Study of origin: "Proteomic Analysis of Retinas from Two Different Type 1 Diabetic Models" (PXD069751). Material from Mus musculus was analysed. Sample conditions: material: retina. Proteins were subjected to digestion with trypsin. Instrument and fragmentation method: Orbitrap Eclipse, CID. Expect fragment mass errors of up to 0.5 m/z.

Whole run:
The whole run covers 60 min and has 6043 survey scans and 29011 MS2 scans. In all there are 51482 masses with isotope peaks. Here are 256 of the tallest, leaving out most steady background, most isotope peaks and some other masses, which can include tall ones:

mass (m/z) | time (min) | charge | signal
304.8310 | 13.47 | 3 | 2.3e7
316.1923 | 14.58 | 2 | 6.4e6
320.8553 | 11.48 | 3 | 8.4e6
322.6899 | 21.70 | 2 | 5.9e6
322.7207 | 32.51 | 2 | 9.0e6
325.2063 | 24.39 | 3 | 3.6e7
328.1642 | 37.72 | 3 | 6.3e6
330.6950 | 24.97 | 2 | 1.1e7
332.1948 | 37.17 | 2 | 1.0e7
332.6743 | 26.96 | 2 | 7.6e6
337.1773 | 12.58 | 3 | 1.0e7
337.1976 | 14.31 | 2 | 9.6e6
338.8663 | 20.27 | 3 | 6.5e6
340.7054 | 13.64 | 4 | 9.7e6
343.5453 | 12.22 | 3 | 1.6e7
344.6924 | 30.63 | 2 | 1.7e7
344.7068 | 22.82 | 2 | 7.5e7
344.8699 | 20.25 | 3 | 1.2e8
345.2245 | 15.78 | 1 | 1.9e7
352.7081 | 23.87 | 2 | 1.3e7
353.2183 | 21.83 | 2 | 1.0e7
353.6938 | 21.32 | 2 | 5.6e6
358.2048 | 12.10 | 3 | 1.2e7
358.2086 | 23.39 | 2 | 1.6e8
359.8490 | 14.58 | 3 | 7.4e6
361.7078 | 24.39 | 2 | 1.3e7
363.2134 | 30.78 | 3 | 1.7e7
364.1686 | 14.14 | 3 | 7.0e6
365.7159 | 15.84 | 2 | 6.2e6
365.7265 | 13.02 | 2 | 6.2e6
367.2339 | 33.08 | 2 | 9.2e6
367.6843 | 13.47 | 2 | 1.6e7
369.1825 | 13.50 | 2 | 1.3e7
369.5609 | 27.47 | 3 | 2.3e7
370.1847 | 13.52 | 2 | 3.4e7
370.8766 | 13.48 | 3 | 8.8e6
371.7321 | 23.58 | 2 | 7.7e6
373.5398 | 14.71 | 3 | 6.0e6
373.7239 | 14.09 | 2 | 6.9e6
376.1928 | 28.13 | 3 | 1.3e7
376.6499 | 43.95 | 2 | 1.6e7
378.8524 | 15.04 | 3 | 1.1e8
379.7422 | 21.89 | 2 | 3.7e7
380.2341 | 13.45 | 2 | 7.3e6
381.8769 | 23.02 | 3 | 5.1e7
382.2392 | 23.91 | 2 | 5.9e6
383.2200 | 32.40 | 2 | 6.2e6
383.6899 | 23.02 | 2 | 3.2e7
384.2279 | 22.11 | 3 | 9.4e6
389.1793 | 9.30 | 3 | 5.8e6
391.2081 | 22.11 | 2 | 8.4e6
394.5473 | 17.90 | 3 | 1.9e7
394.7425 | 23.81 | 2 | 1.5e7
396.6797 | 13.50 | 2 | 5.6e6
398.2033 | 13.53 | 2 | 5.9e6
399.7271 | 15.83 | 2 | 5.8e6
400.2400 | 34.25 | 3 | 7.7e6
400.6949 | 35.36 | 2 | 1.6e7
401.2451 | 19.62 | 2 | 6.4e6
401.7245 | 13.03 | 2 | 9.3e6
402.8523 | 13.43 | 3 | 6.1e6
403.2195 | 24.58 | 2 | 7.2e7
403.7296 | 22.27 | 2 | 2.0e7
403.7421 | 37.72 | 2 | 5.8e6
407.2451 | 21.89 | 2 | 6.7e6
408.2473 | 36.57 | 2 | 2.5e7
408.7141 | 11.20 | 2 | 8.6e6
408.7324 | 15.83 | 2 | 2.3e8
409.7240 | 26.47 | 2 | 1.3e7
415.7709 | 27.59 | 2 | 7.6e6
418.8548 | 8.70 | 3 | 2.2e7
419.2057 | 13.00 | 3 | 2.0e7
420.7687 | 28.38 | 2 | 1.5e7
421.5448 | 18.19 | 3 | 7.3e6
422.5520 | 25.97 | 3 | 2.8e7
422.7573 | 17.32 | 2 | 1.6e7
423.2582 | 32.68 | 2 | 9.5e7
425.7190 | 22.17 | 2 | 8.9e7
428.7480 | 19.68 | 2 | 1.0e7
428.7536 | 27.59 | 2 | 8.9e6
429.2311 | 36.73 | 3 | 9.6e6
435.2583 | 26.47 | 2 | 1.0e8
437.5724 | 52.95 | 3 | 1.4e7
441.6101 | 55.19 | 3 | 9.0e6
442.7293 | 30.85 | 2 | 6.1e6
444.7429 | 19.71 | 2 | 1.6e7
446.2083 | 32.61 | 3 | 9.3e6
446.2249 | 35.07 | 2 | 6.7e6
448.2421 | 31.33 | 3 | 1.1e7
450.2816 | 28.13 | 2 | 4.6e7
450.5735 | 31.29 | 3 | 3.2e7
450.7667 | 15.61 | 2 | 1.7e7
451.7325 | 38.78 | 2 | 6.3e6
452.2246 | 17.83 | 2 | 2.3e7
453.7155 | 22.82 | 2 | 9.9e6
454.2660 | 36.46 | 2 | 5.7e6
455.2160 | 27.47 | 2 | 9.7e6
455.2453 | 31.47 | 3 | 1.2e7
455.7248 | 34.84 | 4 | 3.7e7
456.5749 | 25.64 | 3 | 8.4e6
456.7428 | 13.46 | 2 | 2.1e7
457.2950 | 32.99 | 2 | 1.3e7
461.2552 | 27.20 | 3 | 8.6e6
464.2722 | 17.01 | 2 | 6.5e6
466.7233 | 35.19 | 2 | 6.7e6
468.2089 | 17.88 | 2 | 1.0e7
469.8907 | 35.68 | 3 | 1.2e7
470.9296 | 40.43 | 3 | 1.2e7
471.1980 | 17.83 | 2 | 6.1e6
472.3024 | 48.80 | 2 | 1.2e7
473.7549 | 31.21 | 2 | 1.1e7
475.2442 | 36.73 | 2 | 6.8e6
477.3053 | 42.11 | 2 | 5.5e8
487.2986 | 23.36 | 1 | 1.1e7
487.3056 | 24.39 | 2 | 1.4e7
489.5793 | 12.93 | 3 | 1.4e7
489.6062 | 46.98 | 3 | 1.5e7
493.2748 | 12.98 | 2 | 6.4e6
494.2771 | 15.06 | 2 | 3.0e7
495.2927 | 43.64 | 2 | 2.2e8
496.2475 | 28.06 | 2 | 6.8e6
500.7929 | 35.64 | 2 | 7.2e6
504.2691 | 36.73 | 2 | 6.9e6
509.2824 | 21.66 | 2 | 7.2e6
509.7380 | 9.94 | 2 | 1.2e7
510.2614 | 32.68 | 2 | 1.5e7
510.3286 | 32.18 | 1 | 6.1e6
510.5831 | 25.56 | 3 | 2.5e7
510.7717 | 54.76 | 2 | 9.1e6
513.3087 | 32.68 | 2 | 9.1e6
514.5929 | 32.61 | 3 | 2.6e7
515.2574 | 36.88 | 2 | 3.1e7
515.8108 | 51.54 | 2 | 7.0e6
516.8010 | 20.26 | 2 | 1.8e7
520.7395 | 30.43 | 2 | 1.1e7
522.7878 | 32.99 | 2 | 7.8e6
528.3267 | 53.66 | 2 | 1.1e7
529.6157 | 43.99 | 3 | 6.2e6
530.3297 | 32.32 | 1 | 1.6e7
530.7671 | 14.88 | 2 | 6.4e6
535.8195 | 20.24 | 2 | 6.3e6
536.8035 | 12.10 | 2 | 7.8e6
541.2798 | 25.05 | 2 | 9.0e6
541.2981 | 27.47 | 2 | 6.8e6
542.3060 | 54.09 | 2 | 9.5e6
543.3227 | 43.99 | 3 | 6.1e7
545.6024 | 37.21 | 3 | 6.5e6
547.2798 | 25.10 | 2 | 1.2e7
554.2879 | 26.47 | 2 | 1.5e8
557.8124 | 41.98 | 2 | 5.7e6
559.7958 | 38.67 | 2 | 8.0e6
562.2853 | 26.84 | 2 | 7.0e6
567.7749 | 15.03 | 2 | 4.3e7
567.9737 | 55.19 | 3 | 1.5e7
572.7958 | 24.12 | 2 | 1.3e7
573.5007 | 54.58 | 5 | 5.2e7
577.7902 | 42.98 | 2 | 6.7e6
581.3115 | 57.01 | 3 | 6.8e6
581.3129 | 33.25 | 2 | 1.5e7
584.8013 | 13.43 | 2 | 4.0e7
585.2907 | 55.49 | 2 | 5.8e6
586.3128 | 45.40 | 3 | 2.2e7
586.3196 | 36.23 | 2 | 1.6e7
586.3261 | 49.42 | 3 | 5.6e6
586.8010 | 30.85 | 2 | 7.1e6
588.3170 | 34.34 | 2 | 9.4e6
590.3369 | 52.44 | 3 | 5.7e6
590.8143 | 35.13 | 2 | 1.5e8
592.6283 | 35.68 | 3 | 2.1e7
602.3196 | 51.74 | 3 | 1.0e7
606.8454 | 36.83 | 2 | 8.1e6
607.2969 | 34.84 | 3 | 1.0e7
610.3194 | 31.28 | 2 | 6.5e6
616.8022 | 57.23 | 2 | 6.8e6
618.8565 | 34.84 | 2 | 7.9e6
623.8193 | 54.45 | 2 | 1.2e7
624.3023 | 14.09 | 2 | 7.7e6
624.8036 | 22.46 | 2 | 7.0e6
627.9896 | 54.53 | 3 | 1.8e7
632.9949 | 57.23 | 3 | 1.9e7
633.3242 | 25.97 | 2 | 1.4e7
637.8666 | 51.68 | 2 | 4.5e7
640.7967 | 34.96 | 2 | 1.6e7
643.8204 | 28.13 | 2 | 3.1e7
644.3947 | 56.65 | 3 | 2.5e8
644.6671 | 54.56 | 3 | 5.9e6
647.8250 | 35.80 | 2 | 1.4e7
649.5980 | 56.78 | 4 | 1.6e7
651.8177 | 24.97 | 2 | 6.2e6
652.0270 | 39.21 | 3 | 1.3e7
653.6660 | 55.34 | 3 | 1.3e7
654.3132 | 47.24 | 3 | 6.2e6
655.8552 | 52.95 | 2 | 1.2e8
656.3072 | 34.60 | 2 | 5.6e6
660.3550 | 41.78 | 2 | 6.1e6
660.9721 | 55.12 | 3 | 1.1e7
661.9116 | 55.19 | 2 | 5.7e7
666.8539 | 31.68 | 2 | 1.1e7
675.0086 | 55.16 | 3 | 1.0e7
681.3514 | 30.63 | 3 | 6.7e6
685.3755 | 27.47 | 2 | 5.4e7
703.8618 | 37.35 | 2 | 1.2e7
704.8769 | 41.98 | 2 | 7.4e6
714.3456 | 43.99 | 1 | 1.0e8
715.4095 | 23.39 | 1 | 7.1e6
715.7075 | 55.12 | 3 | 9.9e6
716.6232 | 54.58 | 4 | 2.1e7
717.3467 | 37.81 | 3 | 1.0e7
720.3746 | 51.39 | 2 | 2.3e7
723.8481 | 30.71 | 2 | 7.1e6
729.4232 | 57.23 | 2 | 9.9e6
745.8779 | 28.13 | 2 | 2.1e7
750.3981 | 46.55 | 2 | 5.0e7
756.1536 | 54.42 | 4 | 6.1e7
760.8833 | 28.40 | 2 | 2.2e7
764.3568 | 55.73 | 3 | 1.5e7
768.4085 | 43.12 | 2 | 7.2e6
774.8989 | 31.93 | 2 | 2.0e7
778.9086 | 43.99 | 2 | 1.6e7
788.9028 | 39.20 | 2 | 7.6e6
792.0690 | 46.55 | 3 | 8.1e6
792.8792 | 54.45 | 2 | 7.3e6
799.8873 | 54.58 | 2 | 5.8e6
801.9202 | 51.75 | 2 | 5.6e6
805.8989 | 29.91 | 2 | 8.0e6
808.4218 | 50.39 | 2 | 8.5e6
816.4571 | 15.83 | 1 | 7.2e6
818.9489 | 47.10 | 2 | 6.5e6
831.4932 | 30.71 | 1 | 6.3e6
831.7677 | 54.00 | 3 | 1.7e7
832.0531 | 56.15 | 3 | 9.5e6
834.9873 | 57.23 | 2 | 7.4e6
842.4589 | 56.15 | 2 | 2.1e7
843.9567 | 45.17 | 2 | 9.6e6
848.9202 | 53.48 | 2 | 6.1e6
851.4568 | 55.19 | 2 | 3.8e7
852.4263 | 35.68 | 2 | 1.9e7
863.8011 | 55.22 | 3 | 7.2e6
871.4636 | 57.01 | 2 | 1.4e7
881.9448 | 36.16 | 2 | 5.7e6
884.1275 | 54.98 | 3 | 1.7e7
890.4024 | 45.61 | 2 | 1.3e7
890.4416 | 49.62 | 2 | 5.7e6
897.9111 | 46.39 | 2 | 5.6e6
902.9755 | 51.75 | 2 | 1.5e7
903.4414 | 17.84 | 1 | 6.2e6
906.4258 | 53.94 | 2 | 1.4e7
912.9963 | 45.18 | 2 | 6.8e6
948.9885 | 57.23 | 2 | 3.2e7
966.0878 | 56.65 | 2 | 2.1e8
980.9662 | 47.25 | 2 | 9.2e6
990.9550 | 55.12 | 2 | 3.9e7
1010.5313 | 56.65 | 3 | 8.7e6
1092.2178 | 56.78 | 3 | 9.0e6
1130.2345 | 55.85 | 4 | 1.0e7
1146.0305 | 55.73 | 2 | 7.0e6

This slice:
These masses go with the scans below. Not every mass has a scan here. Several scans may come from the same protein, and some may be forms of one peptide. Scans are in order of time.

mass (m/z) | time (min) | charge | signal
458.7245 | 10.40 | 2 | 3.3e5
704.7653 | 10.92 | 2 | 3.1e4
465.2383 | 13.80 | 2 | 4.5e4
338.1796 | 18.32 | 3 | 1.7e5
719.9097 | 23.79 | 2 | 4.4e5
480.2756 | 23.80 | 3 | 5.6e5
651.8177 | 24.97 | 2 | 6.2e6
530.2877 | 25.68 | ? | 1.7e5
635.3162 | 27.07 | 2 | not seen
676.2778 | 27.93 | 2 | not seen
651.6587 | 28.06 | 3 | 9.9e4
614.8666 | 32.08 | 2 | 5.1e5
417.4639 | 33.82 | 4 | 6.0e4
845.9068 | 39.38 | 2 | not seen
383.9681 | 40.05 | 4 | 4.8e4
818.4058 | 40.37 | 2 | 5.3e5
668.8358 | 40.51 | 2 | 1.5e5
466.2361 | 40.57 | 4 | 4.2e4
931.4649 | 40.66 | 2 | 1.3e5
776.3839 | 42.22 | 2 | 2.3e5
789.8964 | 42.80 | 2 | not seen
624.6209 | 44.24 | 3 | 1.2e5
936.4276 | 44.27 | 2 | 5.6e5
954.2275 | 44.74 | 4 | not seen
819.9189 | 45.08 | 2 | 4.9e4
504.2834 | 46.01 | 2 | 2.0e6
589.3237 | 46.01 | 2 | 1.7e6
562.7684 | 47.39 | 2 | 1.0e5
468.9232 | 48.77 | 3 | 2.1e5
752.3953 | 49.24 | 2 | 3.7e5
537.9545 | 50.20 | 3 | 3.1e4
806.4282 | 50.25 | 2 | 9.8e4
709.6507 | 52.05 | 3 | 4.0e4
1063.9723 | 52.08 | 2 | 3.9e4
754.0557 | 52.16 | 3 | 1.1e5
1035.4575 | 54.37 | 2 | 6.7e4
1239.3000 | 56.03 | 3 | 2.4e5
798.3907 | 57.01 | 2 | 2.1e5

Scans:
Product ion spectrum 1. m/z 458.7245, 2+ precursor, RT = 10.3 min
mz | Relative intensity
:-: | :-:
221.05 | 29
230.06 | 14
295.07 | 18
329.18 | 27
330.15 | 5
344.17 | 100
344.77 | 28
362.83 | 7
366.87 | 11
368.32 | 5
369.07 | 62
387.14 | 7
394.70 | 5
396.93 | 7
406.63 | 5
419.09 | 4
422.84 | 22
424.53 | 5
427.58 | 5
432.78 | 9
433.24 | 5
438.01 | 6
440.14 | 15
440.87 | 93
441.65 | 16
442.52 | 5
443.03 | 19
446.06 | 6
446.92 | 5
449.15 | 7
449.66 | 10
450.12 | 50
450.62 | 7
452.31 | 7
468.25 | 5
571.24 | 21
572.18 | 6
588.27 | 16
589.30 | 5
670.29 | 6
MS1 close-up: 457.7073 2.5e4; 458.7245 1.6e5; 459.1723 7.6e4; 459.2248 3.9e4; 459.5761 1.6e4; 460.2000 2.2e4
Assigned peaks: y6++ at 344.17 | b2 at 230.06 | y4-NH3 at 468.25 | y6-NH3 at 670.29 | b3 or y3 at 329.18 | b5-NH3 or y5-NH3 at 571.24 | y5 or b5 at 588.27 | parent-H2O++ at 450.12
Potential peptides:
1. NDVCRPGR: very low
From: Sodium/potassium-transporting ATPase subunit beta-2 (Atp1b2, P14231), if the peptide is right

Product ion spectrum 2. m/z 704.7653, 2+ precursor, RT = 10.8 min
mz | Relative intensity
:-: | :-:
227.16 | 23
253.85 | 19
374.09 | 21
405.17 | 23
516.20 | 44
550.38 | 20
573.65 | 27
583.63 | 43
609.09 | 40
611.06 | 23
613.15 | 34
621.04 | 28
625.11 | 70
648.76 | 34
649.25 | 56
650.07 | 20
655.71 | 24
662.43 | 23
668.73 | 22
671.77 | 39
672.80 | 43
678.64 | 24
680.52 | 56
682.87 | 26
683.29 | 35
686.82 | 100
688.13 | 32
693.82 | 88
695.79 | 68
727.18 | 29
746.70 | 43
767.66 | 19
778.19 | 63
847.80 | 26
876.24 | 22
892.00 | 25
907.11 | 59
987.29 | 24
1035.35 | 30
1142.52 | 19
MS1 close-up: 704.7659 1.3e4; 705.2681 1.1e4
Assigned peaks: y3 at 405.17 | y5 at 649.25 | y6 at 778.19 | y7 at 907.11 | y8 at 1035.35 | b3 at 374.09 | y9-H2O++ at 573.65 | b2-H2O at 227.16 | b5-H2O at 613.15 | b8-NH3 at 987.29 | parent-H2O++ at 695.79 | y5 iso1 at 650.07
Potential peptides:
1. EDEQEEDEEEK: high
From: Cyclic nucleotide-gated channel beta-1 (Cngb1, E1AZ71)

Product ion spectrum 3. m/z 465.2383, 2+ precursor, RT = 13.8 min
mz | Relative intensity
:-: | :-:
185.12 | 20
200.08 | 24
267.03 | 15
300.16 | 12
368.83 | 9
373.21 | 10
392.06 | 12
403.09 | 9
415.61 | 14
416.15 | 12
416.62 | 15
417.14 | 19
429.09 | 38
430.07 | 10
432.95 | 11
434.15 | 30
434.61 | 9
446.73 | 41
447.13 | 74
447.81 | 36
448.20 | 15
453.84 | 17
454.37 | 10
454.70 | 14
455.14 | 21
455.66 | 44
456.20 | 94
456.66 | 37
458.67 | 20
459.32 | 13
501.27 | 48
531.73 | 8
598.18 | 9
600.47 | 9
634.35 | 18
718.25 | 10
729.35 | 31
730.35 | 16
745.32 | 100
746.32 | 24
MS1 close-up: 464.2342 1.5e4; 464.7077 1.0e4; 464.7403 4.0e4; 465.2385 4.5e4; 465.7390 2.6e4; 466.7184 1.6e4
Assigned peaks: y4 at 501.27 | y6 at 745.32 | y6++ at 373.21 | b2 at 185.12 | b3 at 300.16 | b4 at 429.09 | parent-H2O++ at 456.20 | b4 iso1 at 430.07 | y6 iso1 at 746.32
Potential peptides:
1. LADEPTQR: fairly high
From: Anoctamin-2 (Ano2, Q8CFW1)

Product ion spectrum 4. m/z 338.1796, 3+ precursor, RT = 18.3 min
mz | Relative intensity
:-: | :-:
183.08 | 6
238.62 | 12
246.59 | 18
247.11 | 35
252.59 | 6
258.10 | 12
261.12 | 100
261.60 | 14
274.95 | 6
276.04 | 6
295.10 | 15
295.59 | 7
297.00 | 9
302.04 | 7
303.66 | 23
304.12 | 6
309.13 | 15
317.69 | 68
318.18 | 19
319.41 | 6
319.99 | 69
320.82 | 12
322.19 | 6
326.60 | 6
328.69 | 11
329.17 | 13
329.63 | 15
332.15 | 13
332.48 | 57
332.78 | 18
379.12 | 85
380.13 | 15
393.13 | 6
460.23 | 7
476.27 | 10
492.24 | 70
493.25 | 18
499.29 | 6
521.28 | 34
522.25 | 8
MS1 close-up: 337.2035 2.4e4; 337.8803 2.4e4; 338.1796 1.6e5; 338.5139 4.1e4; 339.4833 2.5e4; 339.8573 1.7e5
Assigned peaks: y3 at 393.13 | y4 at 521.28 | y4++ at 261.12 | y5++ at 317.69 | b3 at 379.12 | b4 at 492.24 | b4++ at 247.11 | parent-H2O+++ at 332.48 | b3 iso1 at 380.13 | b4 iso1 at 493.25 | y4 iso1 at 522.25
Potential peptides:
1. LHQLQMDK: medium
From: Nesprin-1 (Syne1, Q6ZWR6), if the peptide is right

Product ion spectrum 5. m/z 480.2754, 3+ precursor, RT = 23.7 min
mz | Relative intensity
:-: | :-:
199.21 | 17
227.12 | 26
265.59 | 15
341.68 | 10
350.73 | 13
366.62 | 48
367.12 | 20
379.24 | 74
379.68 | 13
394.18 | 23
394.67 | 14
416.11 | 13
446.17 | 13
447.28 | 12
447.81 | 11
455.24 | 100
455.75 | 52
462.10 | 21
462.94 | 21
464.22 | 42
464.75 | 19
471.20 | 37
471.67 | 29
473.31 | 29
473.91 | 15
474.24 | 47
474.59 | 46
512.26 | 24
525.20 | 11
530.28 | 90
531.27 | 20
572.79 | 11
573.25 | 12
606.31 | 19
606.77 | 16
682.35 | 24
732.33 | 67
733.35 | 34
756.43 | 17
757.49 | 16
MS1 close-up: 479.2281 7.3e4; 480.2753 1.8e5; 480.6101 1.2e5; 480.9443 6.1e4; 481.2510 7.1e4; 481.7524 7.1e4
Assigned peaks: y4 at 473.31 | y11++ at 606.31 | b4 at 455.24 | b3-NH3 at 367.12 | parent-H2O+++ at 474.24
Potential peptides:
1. QVRAADPDLKGLR: fairly high
From: Isoform 2 of Coiled-coil domain-containing protein 162 (Ccdc162, Q0VG85-2)

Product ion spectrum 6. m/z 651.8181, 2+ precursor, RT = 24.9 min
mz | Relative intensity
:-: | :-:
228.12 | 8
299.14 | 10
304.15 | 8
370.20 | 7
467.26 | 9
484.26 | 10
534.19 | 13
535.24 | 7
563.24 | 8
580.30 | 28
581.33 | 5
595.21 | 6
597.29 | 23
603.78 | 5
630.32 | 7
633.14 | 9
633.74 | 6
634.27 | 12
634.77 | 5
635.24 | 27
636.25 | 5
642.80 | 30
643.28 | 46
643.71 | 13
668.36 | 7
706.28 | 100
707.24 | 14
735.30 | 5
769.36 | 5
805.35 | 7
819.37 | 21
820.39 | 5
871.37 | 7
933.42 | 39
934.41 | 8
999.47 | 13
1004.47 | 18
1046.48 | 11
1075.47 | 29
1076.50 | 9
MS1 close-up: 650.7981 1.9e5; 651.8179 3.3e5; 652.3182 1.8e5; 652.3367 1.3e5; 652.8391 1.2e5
Assigned peaks: y2 at 304.15 | y4 at 534.19 | y5 at 635.24 | y6 at 706.28 | y7 at 819.37 | y8 at 933.42 | y9 at 1004.47 | y10 at 1075.47 | y11++ at 595.21 | b2 at 228.12 | b3 at 299.14 | b4 at 370.20 | b5 at 484.26 | b6 at 597.29 | b7 at 668.36 | b8 at 769.36 | b10 at 999.47 | b5-NH3 at 467.26 | b6-NH3 at 580.30 | parent-H2O++ at 643.28 | b6-NH3 iso1 at 581.33 | y5 iso1 at 636.25 | y6 iso1 at 707.24 | y7 iso1 at 820.39 | y8 iso1 at 934.41 | y10 iso1 at 1076.50
Potential peptides:
1. INAANIATDDER: high
From: Sodium/potassium-transporting ATPase subunit beta-2 (Atp1b2, P14231)

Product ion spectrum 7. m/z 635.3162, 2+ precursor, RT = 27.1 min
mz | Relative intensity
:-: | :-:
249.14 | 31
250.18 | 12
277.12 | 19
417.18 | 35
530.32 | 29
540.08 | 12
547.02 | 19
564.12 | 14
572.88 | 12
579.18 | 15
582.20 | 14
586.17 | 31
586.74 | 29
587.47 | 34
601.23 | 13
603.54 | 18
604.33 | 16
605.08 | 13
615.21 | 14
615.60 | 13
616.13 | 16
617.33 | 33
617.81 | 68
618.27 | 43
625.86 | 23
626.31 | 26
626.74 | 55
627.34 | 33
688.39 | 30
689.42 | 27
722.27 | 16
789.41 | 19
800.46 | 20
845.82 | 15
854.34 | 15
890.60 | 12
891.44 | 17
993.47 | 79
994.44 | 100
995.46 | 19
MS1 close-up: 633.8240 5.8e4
Assigned peaks: y3 at 417.18 | y4 at 530.32 | y5 at 601.23 | y6 at 688.39 | y7 at 789.41 | y8 at 890.60 | y9 at 993.47 | b2 at 277.12 | b5 at 582.20 | b7-H2O at 722.27 | a2 at 249.14 | parent-H2O++ at 626.74
Potential peptides:
1. YICTTSAIQNR: high
From: ATP-citrate synthase (Acly, Q91V92)

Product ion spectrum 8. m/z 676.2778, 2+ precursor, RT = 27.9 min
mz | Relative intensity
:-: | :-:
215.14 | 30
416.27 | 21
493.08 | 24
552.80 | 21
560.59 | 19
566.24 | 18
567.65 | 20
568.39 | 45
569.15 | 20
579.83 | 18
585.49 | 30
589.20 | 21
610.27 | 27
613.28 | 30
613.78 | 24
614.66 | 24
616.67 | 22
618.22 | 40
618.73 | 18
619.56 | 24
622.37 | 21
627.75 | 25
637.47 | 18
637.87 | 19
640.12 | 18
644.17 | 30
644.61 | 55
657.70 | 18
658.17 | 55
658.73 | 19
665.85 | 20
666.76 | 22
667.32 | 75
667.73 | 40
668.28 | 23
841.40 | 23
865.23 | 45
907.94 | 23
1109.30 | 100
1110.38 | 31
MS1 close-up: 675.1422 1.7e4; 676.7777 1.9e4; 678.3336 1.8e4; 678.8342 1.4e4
Assigned peaks: y4 at 493.08 | y7 at 865.23 | y9 at 1109.30 | y10++ at 619.56 | a2 at 215.14 | parent-H2O++ at 667.32 | y9 iso1 at 1110.38
Potential peptides:
1. IEDEDEQGWCK: low
From: Protein kinase C and casein kinase substrate in neurons protein 2 (Pacsin2, Q9WVE8), if the peptide is right

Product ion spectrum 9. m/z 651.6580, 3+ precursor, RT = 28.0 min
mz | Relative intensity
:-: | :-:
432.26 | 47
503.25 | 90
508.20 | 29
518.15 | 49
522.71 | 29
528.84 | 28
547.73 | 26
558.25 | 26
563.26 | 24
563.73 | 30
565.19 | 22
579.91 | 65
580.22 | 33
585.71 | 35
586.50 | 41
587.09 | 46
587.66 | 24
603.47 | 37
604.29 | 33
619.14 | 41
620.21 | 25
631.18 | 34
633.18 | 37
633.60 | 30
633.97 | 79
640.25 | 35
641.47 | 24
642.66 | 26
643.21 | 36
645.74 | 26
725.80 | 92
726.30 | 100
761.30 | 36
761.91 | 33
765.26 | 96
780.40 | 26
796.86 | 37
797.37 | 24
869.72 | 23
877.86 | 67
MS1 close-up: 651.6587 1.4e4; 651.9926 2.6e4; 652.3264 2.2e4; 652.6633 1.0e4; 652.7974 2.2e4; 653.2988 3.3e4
Assigned peaks: y4 at 432.26 | y5 at 503.25 | y15++ at 765.26 | y17++ at 877.86 | b7 at 780.40 | b14++ at 726.30 | b15++ at 761.30 | b16++ at 796.86 | parent-H2O+++ at 645.74
Potential peptides:
1. VVPQPVC[+57.0215]SNGGQNLAAGER: fairly high
From: Cyclic nucleotide-gated channel beta-1 (Cngb1, E1AZ71)

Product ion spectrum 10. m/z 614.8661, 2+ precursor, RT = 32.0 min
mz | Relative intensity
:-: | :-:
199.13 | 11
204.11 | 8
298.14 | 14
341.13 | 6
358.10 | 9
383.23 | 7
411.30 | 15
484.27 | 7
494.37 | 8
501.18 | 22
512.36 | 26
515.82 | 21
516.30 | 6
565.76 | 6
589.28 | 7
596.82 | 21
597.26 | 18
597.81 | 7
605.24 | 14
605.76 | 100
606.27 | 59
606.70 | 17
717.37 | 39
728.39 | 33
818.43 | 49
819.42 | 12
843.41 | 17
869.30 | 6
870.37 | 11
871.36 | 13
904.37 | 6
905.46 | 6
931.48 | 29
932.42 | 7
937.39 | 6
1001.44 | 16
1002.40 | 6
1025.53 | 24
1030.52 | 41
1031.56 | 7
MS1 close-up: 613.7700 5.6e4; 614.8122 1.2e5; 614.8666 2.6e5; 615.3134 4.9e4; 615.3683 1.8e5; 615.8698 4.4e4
Assigned peaks: y2 at 204.11 | y6 at 589.28 | y8 at 717.37 | y9 at 818.43 | y10 at 931.48 | y11 at 1030.52 | y11++ at 515.82 | b2 at 199.13 | b3 at 298.14 | b4 at 411.30 | b5 at 512.36 | b11 at 1025.53 | b5-H2O at 494.37 | a4 at 383.23 | a5 at 484.27 | parent-H2O++ at 605.76 | y9 iso1 at 819.42 | y10 iso1 at 932.42 | y11 iso1 at 1031.56
Potential peptides:
1. VVVITGANTGIGK: high
From: Retinol dehydrogenase 12 (Rdh12, Q8BYK4)

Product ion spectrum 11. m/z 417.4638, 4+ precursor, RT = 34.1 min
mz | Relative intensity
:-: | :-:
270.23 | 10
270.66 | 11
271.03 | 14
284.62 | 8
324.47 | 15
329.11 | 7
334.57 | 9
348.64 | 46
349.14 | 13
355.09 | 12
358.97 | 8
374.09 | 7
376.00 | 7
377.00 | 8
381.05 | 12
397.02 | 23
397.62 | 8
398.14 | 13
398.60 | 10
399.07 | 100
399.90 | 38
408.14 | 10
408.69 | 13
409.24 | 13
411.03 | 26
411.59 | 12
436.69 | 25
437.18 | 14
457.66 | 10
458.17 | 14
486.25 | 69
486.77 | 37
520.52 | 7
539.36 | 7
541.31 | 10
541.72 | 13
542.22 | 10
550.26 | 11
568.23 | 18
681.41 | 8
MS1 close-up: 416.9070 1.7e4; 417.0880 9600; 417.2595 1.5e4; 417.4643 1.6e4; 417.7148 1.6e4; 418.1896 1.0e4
Assigned peaks: y8++ at 436.69 | y9++ at 486.25 | b4 at 568.23 | b4++ at 284.62 | b5++ at 348.64 | y10++ or b4-H2O at 550.26
Potential peptides:
1. HWPFQVVNDGDKPK: fairly high
From: Heat shock 70 kDa protein 1A (Hspa1a, Q61696) (or a close relative)

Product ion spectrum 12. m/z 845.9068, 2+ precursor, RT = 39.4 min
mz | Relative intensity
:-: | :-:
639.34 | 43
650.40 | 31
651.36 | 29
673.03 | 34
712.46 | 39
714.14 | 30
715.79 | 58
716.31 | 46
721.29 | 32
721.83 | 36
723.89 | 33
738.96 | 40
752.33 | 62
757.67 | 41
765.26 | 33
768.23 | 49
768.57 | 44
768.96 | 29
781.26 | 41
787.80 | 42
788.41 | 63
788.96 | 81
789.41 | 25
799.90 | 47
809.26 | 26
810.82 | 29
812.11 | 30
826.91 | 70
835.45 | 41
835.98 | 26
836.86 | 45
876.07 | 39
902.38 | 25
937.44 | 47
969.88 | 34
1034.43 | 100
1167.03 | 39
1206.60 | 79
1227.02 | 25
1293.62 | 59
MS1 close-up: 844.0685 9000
Assigned peaks: y5 at 650.40 | y8 at 937.44 | y9 at 1034.43 | y11 at 1206.60 | y12 at 1293.62 | parent-H2O++ at 836.86
Potential peptides:
1. GAVGLSGDPSSLESQMR: fairly high
From: Nesprin-1 (Syne1, Q6ZWR6)

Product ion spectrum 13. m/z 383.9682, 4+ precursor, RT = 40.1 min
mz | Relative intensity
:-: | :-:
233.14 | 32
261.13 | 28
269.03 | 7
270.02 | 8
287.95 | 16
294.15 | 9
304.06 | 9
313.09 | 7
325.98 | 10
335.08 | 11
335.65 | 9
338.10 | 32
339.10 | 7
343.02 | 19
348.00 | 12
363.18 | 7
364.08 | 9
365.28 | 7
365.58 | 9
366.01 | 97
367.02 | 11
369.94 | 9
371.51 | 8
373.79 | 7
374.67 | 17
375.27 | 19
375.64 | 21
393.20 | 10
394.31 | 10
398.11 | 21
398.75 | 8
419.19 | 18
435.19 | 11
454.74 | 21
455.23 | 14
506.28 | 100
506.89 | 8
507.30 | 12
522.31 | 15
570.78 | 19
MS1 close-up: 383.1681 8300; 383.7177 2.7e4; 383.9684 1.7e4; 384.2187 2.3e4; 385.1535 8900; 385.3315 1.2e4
Assigned peaks: y2 at 294.15 | y3 at 393.20 | y4 at 522.31 | y6++ at 369.94 | y7++ at 419.19 | b4 at 455.23 | b6+++ at 233.14 | b8++ at 454.74 | b9++ at 506.28 | b9+++ at 338.10 | b10++ at 570.78
Potential peptides:
1. KDPNKLVLCEVFK: high
From: Glutamine synthetase (Glul, P15105)

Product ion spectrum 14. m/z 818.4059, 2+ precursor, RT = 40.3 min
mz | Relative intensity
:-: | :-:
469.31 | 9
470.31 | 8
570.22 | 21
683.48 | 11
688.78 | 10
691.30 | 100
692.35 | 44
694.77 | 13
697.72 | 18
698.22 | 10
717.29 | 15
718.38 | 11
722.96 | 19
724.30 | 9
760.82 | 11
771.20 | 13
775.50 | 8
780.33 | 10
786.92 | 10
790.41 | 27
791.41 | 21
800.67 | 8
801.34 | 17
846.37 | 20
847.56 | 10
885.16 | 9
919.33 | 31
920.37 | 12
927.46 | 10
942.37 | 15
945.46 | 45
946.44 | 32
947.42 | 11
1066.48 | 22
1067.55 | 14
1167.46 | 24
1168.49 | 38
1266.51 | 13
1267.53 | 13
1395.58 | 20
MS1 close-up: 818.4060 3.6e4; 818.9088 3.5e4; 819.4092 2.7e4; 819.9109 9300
Assigned peaks: y6 at 691.30 | y7 at 790.41 | y8 at 919.33 | y9 at 1066.48 | y10 at 1167.46 | y11 at 1266.51 | y12++ at 697.72 | b4 at 469.31 | b5 at 570.22 | b6 at 717.29 | b7 at 846.37 | b8 at 945.46 | b8-H2O at 927.46 | y6 iso1 at 692.35 | b7 iso1 at 847.56 | y8 iso1 at 920.37 | b8 iso1 at 946.44 | y9 iso1 at 1067.55
Potential peptides:
1. LQQVTFEVPTC[+57.0215]EGK: high
From: Synaptoporin (Synpr, Q8BGN8)

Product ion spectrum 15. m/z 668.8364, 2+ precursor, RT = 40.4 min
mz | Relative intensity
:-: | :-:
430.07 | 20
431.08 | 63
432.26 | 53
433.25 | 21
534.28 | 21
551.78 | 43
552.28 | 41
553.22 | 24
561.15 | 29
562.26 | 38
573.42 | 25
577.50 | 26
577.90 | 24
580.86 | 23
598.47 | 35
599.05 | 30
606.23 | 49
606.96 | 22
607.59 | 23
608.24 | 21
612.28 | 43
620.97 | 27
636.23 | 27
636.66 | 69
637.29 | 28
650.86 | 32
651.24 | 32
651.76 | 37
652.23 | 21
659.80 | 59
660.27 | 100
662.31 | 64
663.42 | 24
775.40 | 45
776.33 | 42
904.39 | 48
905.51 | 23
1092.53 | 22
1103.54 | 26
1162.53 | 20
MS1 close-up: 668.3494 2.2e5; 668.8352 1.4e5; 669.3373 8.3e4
Assigned peaks: y3 at 432.26 | y4 at 561.15 | y5 at 662.31 | y6 at 775.40 | y9++ at 551.78 | b5 at 562.26 | b10 at 1162.53 | a5 at 534.28 | parent-H2O++ at 659.80 | y3 iso1 at 433.25 | y5 iso1 at 663.42
Potential peptides:
1. AYAQQLTEWAR: high
From: Protein kinase C and casein kinase substrate in neurons protein 2 (Pacsin2, Q9WVE8)

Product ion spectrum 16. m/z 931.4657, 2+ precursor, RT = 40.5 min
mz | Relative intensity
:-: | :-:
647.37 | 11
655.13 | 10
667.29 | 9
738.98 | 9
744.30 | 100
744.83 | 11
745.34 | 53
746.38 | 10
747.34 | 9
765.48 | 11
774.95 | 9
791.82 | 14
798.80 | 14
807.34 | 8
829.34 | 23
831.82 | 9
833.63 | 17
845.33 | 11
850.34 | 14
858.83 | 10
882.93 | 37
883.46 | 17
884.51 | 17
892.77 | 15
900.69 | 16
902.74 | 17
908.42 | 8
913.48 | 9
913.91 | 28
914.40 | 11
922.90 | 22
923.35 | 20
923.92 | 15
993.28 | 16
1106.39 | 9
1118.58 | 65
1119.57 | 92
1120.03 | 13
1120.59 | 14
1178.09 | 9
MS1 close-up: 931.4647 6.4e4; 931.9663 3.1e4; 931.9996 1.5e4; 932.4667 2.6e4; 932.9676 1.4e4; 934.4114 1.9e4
Assigned peaks: y10 at 1118.58 | b7 at 744.30
Potential peptides:
1. RPSANCDPYAVTEAIVR: very low
From: Glutamine synthetase (Glul, P15105), if the peptide is right

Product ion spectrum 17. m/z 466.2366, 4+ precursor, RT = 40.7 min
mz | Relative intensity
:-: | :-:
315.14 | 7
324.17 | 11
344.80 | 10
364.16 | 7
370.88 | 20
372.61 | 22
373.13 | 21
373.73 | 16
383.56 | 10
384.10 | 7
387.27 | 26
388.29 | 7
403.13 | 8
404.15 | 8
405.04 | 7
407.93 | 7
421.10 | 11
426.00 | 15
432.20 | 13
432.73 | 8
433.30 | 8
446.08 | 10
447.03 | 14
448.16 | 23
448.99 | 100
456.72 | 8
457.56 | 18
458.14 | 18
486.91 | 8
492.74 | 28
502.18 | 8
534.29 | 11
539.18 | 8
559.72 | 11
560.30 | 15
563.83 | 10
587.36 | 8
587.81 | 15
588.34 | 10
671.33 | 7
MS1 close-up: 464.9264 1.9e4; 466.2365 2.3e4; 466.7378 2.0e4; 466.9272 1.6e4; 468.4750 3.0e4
Assigned peaks: y3 at 387.27 | y4 at 458.14 | y5 at 587.36 | y10++ at 559.72 | b6++ at 315.14 | b7++ at 372.61 | b11++ at 587.81 | y6-NH3 at 671.33 | b3-NH3 at 324.17 | y3 iso1 at 388.29
Potential peptides:
1. RPSANCDPYAVTEAIVR: fairly high
From: Glutamine synthetase (Glul, P15105)

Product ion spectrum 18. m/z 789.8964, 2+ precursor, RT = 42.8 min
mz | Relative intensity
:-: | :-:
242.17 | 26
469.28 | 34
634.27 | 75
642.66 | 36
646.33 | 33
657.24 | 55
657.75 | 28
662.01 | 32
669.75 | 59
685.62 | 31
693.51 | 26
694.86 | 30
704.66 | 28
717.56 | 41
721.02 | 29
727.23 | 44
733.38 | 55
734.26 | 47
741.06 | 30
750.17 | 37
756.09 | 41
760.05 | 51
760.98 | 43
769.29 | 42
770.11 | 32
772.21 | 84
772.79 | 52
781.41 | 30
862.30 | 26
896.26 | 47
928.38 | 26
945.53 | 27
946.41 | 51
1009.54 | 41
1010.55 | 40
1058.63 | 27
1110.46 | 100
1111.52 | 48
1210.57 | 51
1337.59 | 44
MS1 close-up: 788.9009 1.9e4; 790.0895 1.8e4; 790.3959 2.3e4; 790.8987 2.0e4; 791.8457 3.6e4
Relative to scan 14, this peptide measures about 57.02 Da lighter. The peaks in common include scan 14's b4, b6 and b8. Moved by the same mass: that scan's y6 to 634.27, y7 to 733.38, y8 to 862.30, y9 to 1009.54, y10 to 1110.46.
Assigned peaks: y6 at 634.27 | y7 at 733.38 | y8 at 862.30 | y9 at 1009.54 | y10 at 1110.46 | y12 at 1337.59 | b2 at 242.17 | b4 at 469.28 | b6 at 717.56 | b8 at 945.53 | b8-NH3 at 928.38 | y10 iso1 at 1111.52
Potential peptides:
1. LQQVTFEVPTCEGK: fairly high
From: Synaptoporin (Synpr, Q8BGN8)

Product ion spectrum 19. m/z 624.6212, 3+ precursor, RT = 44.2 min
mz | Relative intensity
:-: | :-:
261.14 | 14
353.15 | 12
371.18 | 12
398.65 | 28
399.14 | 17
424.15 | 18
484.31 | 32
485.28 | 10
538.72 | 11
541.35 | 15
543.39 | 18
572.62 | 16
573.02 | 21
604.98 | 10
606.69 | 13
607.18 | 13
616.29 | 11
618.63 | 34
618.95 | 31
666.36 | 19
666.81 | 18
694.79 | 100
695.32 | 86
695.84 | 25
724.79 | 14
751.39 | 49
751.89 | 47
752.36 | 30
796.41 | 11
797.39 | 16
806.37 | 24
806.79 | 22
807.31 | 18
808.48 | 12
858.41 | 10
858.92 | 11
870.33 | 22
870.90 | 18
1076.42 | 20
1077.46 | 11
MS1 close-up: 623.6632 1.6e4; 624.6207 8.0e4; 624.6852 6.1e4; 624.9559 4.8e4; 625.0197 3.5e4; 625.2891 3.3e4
Assigned peaks: y2 at 261.14 | y3 at 424.15 | y6 at 796.41 | b10 at 1076.42 | b10++ at 538.72 | b13++ at 724.79 | b14++ at 806.37 | b15++ at 870.33 | b14-H2O++ at 797.39 | parent-H2O+++ at 618.63 | b10 iso1 at 1077.46
Potential peptides:
1. TCLLNETGDEPFQYKN: fairly high
From: Glutamine synthetase (Glul, P15105)

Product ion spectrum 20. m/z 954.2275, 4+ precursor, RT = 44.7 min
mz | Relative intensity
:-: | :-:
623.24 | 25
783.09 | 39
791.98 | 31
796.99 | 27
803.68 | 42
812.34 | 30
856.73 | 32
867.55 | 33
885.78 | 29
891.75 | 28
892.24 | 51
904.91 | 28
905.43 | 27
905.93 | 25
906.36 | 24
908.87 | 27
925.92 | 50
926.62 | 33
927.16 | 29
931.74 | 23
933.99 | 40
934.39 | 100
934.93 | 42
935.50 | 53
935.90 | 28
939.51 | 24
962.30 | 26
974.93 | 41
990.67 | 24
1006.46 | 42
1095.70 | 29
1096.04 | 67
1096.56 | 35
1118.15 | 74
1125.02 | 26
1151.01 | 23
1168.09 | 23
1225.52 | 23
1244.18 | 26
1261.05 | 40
Assigned peaks: y9 at 1006.46 | y16++ at 885.78 | y17++ at 934.39 | y17+++ at 623.24 | y18++ at 990.67 | y20++ at 1096.04 | y22++ at 1168.09 | y23++ at 1225.52 | y24++ at 1261.05 | b8 at 962.30 | b15++ at 812.34 | b30+++ at 1096.56
Potential peptides:
1. EHPELQVEDTDADSGPLIPEETLPPPERPPPSPVK at M+1: fairly high
From: Cyclic nucleotide-gated channel beta-1 (Cngb1, E1AZ71)

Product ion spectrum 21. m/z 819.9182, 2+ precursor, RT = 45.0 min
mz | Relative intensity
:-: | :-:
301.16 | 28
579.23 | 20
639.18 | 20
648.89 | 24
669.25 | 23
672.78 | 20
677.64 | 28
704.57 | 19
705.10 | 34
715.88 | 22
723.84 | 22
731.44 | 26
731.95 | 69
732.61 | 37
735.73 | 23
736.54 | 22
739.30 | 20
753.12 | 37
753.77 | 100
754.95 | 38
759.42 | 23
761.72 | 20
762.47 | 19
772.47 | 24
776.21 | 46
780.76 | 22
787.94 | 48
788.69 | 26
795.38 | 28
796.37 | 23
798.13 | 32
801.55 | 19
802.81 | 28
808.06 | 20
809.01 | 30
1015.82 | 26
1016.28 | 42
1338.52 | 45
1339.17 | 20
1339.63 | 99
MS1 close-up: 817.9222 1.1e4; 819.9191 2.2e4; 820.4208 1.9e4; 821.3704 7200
Assigned peaks: y3 at 301.16 | y14++ at 672.78 | b6 at 579.23 | b13 at 1338.52
Potential peptides:
1. FFAGGVCTTNVQIPGK: very low
From: Retinol dehydrogenase 12 (Rdh12, Q8BYK4), if the peptide is right

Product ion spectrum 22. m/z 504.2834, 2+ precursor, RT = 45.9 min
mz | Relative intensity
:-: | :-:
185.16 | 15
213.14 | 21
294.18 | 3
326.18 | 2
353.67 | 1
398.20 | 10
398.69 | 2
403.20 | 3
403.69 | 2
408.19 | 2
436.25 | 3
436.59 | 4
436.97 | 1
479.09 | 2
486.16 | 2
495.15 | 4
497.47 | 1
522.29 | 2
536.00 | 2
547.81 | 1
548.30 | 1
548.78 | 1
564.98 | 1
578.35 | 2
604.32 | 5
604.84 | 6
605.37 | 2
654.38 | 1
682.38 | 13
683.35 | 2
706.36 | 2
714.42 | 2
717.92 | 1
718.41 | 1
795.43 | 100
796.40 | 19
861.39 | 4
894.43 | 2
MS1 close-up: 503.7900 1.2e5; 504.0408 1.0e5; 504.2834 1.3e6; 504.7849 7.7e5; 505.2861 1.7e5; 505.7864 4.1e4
Assigned peaks: y2 at 294.18 | y5 at 682.38 | y6 at 795.43 | y6++ at 398.20 | y7 at 894.43 | b2 at 213.14 | b3 at 326.18 | b6 at 714.42 | b7 at 861.39 | a2 at 185.16 | y5 iso1 at 683.35 | y6 iso1 at 796.40
Potential peptides:
1. LVLC[+57.0215]EVFK: high
From: Glutamine synthetase (Glul, P15105)

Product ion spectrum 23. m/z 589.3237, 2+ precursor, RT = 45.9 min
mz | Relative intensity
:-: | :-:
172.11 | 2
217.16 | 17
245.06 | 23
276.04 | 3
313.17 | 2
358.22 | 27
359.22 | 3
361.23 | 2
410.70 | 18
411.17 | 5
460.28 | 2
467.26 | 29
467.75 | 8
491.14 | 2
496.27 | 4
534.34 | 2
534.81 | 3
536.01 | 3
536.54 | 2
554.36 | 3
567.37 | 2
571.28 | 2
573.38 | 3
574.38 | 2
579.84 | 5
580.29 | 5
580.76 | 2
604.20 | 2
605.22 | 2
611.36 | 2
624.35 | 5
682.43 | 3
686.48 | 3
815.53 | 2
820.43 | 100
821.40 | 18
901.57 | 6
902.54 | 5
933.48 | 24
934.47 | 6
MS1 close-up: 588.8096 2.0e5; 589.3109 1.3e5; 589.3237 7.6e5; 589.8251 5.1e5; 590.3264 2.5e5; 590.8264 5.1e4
Assigned peaks: y3 at 361.23 | y9 at 933.48 | y9++ at 467.26 | b2 at 245.06 | b4 at 491.14 | a2 at 217.16 | parent-H2O++ at 580.29 | y9 iso1 at 934.47
Potential peptides:
1. M[+15.9949]PFVLAAAVSR: fairly high
From: Euchromatic histone methyltransferase 1 (Ehmt1, A0A140LII4)

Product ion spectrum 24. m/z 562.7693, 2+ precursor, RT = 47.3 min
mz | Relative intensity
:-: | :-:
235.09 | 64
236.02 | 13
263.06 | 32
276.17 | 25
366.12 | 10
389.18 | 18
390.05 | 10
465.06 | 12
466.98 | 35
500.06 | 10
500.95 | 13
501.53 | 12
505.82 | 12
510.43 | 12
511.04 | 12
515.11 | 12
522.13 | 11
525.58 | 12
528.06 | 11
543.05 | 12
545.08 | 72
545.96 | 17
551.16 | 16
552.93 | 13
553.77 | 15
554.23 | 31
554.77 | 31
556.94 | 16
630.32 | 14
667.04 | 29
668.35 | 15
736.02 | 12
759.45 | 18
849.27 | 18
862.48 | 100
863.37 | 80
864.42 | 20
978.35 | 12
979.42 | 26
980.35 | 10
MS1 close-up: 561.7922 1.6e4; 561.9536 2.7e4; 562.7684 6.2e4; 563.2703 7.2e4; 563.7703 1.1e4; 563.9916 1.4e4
Assigned peaks: y2 at 276.17 | y3 at 389.18 | y5 at 630.32 | y6 at 759.45 | y7 at 862.48 | b2 at 263.06 | b3 at 366.12 | b7 at 849.27 | b8 at 978.35 | a2 at 235.09 | parent-H2O++ at 553.77
Potential peptides:
1. DFCEQLLEK: high
From: Rhodopsin kinase GRK1 (Grk1, Q9WVL4)

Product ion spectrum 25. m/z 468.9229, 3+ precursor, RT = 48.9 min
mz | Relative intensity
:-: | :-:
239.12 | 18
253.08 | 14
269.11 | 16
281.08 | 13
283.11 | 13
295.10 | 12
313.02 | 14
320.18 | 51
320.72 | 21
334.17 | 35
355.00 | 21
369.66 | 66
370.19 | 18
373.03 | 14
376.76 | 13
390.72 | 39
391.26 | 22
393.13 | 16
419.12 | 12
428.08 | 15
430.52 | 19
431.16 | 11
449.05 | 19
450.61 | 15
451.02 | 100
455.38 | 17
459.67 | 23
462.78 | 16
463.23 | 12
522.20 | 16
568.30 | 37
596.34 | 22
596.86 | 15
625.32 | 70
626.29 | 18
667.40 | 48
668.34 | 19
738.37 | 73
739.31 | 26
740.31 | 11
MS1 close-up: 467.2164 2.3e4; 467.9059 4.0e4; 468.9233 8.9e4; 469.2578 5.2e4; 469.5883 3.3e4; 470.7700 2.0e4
Relative to scan 13, the neutral mass is about 128.10 Da lighter. Shared peaks include that scan's y3, y4 and y6++. Moved by the same mass, divided by the ion's charge: that scan's b8++ to 390.72 (b7++ here).
Assigned peaks: y3 at 393.13 | y4 at 522.20 | y5 at 625.32 | y6 at 738.37 | y6++ at 369.66 | y10++ at 596.86 | b5 at 568.30 | b6 at 667.40 | b6++ at 334.17 | b7++ at 390.72 | parent-H2O+++ at 463.23 | y5 iso1 at 626.29 | b6 iso1 at 668.34 | y6 iso1 at 739.31
Potential peptides:
1. DPNKLVLCEVFK: high
From: Glutamine synthetase (Glul, P15105)

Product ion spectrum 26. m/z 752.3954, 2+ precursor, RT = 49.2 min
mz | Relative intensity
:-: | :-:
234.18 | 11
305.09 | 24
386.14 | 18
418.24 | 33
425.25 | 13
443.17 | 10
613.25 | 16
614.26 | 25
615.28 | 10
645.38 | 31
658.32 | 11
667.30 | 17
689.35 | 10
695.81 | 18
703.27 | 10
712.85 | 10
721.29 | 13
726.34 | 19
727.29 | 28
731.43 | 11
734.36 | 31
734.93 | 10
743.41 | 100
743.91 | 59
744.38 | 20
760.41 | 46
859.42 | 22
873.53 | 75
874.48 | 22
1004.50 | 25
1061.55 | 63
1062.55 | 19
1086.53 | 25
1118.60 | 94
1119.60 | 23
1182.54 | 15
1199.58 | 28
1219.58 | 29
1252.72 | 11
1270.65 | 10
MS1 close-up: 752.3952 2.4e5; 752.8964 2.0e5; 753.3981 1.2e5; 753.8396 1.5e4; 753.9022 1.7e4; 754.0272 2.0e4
Assigned peaks: y2 at 234.18 | y3 at 305.09 | y4 at 418.24 | y6 at 645.38 | y7 at 760.41 | y8 at 873.53 | y9 at 1004.50 | y10 at 1061.55 | y11 at 1118.60 | y12 at 1219.58 | y13++ at 667.30 | y14++ at 695.81 | b4 at 386.14 | b5 at 443.17 | b9 at 859.42 | b11 at 1086.53 | b12 at 1199.58 | b13 at 1270.65 | y13-H2O++ at 658.32 | b5-H2O at 425.25 | b7-H2O at 613.25 | b7-NH3 at 614.26 | b8-H2O at 726.34 | b8-NH3 at 727.29 | b12-NH3 at 1182.54 | parent-H2O++ at 743.41 | b7-NH3 iso1 at 615.28 | y8 iso1 at 874.48 | y10 iso1 at 1062.55 | y11 iso1 at 1119.60
Potential peptides:
1. IGNTGGMLDNILASK: high
From: ATP-citrate synthase (Acly, Q91V92)

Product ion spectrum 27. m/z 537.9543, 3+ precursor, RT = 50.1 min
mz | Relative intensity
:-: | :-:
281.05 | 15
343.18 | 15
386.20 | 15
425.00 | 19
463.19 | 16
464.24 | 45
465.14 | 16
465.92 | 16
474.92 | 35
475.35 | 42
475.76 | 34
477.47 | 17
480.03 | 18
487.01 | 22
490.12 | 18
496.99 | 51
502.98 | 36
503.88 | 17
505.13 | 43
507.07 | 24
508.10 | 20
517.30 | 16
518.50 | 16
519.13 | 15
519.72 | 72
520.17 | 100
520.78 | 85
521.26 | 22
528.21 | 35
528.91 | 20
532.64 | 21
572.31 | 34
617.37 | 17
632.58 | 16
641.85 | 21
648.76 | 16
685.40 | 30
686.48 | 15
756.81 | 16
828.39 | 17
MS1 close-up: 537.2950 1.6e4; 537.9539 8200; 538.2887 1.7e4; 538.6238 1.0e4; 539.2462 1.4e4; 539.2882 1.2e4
Assigned peaks: y3 at 386.20 | y4 at 572.31 | y5 at 685.40 | y5++ at 343.18 | y8++ at 507.07 | y14++ at 756.81 | b9 at 828.39 | b10++ at 464.24 | b11++ at 520.78 | y5 iso1 at 686.48
Potential peptides:
1. VAVGSDADLVIWNPR: fairly high
From: Dihydropyrimidinase-related protein 4 (Dpysl4, O35098)

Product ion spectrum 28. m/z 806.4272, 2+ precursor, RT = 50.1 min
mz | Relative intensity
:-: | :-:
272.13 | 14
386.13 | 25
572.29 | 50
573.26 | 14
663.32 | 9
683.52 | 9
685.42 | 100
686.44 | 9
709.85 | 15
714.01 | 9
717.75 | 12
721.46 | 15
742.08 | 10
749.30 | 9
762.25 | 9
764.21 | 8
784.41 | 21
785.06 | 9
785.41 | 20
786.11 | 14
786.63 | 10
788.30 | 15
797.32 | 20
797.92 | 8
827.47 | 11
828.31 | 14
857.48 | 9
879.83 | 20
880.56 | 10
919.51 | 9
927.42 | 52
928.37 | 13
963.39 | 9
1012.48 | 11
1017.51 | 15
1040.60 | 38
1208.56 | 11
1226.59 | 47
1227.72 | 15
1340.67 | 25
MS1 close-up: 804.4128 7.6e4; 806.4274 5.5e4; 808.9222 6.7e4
Same neutral mass as scan 27, in a different charge state and at about the same time. Shared peaks include scan 27's b9, y3, y4 and y5.
Assigned peaks: y2 at 272.13 | y3 at 386.13 | y4 at 572.29 | y5 at 685.42 | y6 at 784.41 | y8 at 1012.48 | y13++ at 721.46 | b9 at 828.31 | b10 at 927.42 | b11 at 1040.60 | b12 at 1226.59 | b13 at 1340.67 | y7-NH3 at 880.56 | b12-H2O at 1208.56 | parent-H2O++ at 797.32 | y4 iso1 at 573.26 | y5 iso1 at 686.44 | b10 iso1 at 928.37 | b12 iso1 at 1227.72
Potential peptides:
1. VAVGSDADLVIWNPR: high
From: Dihydropyrimidinase-related protein 4 (Dpysl4, O35098)

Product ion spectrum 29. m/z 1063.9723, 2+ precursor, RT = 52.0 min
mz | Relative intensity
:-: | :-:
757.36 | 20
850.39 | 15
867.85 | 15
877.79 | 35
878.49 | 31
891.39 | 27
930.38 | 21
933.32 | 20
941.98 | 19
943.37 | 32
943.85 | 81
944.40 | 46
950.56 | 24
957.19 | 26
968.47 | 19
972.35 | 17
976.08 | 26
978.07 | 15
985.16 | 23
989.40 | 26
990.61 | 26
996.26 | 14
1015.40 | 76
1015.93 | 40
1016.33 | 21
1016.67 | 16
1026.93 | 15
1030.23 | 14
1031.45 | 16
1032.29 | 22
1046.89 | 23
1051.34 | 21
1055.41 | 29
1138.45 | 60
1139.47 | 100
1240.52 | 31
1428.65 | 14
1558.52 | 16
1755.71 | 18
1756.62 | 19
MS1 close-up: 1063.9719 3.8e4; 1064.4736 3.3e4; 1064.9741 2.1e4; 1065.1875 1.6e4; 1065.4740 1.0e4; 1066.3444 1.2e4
Assigned peaks: y10 at 1138.45 | y14 at 1558.52 | y16++ at 877.79 | y17++ at 943.85 | b7 at 757.36 | b9 at 989.40 | b9-NH3 at 972.35 | b11-H2O at 1139.47
Potential peptides:
1. LQMPVMGMTPADDFC[+57.0215]QGTK: fairly high
From: Dihydropyrimidinase-related protein 4 (Dpysl4, O35098)

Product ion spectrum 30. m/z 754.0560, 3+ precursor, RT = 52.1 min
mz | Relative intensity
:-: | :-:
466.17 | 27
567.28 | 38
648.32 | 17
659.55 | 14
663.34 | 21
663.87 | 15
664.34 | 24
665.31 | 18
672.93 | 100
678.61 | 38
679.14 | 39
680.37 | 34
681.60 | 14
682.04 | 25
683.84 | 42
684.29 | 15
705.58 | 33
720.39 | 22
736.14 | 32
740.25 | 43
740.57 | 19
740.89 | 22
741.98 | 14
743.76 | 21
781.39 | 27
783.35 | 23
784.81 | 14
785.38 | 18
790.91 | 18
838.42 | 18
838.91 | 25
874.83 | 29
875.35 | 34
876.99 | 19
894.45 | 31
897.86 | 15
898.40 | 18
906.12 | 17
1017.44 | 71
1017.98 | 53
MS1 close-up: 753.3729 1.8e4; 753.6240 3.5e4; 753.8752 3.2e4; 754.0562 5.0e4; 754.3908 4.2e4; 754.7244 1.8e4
Assigned peaks: y4 at 466.17 | y5 at 567.28 | y6 at 680.37 | y7 at 781.39 | y8 at 894.45 | y16++ at 875.35 | y19++ at 1017.44 | b12++ at 648.32 | b13++ at 683.84 | b14++ at 740.25 | b15++ at 790.91 | y6-NH3 at 663.34 | b16-H2O++ at 838.42
Potential peptides:
1. IIPSTPFPQEGQALTLTCESK: fairly high
From: Cell adhesion molecule 2 (Cadm2, Q8BLQ9)

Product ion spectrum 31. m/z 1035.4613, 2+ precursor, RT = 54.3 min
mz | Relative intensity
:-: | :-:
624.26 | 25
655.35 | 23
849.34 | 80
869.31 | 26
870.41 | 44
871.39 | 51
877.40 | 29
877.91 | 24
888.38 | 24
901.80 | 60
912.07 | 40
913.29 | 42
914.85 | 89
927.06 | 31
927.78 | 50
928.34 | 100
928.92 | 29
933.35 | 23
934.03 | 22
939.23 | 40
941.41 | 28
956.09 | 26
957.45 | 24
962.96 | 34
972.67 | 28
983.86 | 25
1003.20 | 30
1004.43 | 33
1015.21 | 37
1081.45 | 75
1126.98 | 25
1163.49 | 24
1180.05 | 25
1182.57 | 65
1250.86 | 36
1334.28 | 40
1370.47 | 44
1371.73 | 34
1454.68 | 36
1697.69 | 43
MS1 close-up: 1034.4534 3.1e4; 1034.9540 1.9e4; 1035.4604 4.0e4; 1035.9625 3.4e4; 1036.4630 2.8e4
Relative to scan 29, the neutral mass is about 57.02 Da lighter. Shifted by that mass, divided by the ion's charge: that scan's y10 to 1081.45, y16++ to 849.34, y17++ to 914.85.
Assigned peaks: y8 at 913.29 | y10 at 1081.45 | y11 at 1182.57 | y13 at 1370.47 | y16 at 1697.69 | y16++ at 849.34 | y17++ at 914.85 | b8 at 888.38 | b8-H2O at 870.41 | b8-NH3 at 871.39
Potential peptides:
1. LQMPVMGMTPADDFCQGTK: fairly high
From: Dihydropyrimidinase-related protein 4 (Dpysl4, O35098)

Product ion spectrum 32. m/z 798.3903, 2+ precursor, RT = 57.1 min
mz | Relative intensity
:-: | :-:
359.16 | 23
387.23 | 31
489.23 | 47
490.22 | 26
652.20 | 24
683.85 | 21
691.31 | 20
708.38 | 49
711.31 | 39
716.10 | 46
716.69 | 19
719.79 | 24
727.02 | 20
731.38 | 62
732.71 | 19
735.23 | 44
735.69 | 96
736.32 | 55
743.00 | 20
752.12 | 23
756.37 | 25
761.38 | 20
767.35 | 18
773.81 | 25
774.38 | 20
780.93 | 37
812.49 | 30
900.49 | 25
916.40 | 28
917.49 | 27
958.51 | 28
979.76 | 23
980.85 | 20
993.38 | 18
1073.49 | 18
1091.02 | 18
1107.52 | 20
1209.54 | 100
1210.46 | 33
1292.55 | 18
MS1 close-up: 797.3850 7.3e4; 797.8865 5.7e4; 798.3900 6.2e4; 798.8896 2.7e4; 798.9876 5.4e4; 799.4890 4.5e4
Assigned peaks: no assignments
Potential peptides: unassigned

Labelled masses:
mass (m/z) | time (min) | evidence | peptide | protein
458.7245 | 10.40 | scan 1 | NDVCRPGR (only a guess) | Atp1b2, if the peptide is right
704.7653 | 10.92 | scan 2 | EDEQEEDEEEK | Cngb1
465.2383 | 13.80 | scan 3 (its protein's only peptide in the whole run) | LADEPTQR | Ano2 (rests on one peptide)
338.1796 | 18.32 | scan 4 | LHQLQMDK (uncertain) | Syne1, if the peptide is right
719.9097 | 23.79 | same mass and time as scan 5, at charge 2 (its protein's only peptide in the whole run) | QVRAADPDLKGLR | Ccdc162 (rests on one peptide)
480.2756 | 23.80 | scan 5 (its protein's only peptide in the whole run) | QVRAADPDLKGLR | Ccdc162 (rests on one peptide)
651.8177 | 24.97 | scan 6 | INAANIATDDER | Atp1b2
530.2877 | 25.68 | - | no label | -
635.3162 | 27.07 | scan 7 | YICTTSAIQNR | Acly
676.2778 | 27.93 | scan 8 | IEDEDEQGWCK (uncertain) | Pacsin2, if the peptide is right
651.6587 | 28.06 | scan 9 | VVPQPVC[+57.0215]SNGGQNLAAGER | Cngb1
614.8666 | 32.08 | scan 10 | VVVITGANTGIGK | Rdh12
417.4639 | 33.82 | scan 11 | HWPFQVVNDGDKPK | Hspa1a (or a close relative)
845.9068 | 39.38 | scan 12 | GAVGLSGDPSSLESQMR | Syne1
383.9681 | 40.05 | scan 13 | KDPNKLVLCEVFK | Glul
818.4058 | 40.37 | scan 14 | LQQVTFEVPTC[+57.0215]EGK | Synpr
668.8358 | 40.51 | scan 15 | AYAQQLTEWAR | Pacsin2
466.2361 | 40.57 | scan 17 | RPSANCDPYAVTEAIVR | Glul
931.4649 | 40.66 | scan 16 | RPSANCDPYAVTEAIVR (only a guess) | Glul, if the peptide is right
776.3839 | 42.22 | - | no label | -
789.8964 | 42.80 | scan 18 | LQQVTFEVPTCEGK | Synpr
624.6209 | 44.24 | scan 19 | TCLLNETGDEPFQYKN | Glul
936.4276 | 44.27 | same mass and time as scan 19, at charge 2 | TCLLNETGDEPFQYKN | Glul
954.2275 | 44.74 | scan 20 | EHPELQVEDTDADSGPLIPEETLPPPERPPPSPVK at M+1 | Cngb1
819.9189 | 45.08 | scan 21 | FFAGGVCTTNVQIPGK (only a guess) | Rdh12, if the peptide is right
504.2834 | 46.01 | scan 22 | LVLC[+57.0215]EVFK | Glul
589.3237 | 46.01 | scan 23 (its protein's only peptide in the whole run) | M[+15.9949]PFVLAAAVSR | Ehmt1 (rests on one peptide)
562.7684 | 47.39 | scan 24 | DFCEQLLEK | Grk1
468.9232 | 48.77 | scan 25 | DPNKLVLCEVFK | Glul
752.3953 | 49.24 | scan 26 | IGNTGGMLDNILASK | Acly
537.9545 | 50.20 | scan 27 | VAVGSDADLVIWNPR | Dpysl4
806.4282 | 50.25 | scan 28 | VAVGSDADLVIWNPR | Dpysl4
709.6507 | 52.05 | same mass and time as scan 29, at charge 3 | LQMPVMGMTPADDFC[+57.0215]QGTK | Dpysl4
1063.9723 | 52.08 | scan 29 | LQMPVMGMTPADDFC[+57.0215]QGTK | Dpysl4
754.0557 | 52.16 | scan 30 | IIPSTPFPQEGQALTLTCESK | Cadm2
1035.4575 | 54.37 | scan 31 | LQMPVMGMTPADDFCQGTK | Dpysl4
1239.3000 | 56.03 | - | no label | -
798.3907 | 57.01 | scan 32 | no label | -

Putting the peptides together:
- Scans 2, 9 and 20: 3 peptides of Cyclic nucleotide-gated channel beta-1 (Cngb1, E1AZ71). These scans cover residues 145-163, 382-392 and 539-573 of its 1325 residues.
- Scans 7 and 26: 2 peptides of ATP-citrate synthase (Acly, Q91V92). These scans cover residues 18-28 and 626-640 of its 1091 residues.
- Scans 13, 17, 19, 22 and 25: 5 peptides of Glutamine synthetase (Glul, P15105). These scans cover residues 91-103 and 341-373 of its 373 residues. Scan 16 may belong here too.
- Scans 27, 28, 29 and 31: 2 peptides of Dihydropyrimidinase-related protein 4 (Dpysl4, O35098). These scans cover residues 76-94 and 401-415 of its 572 residues.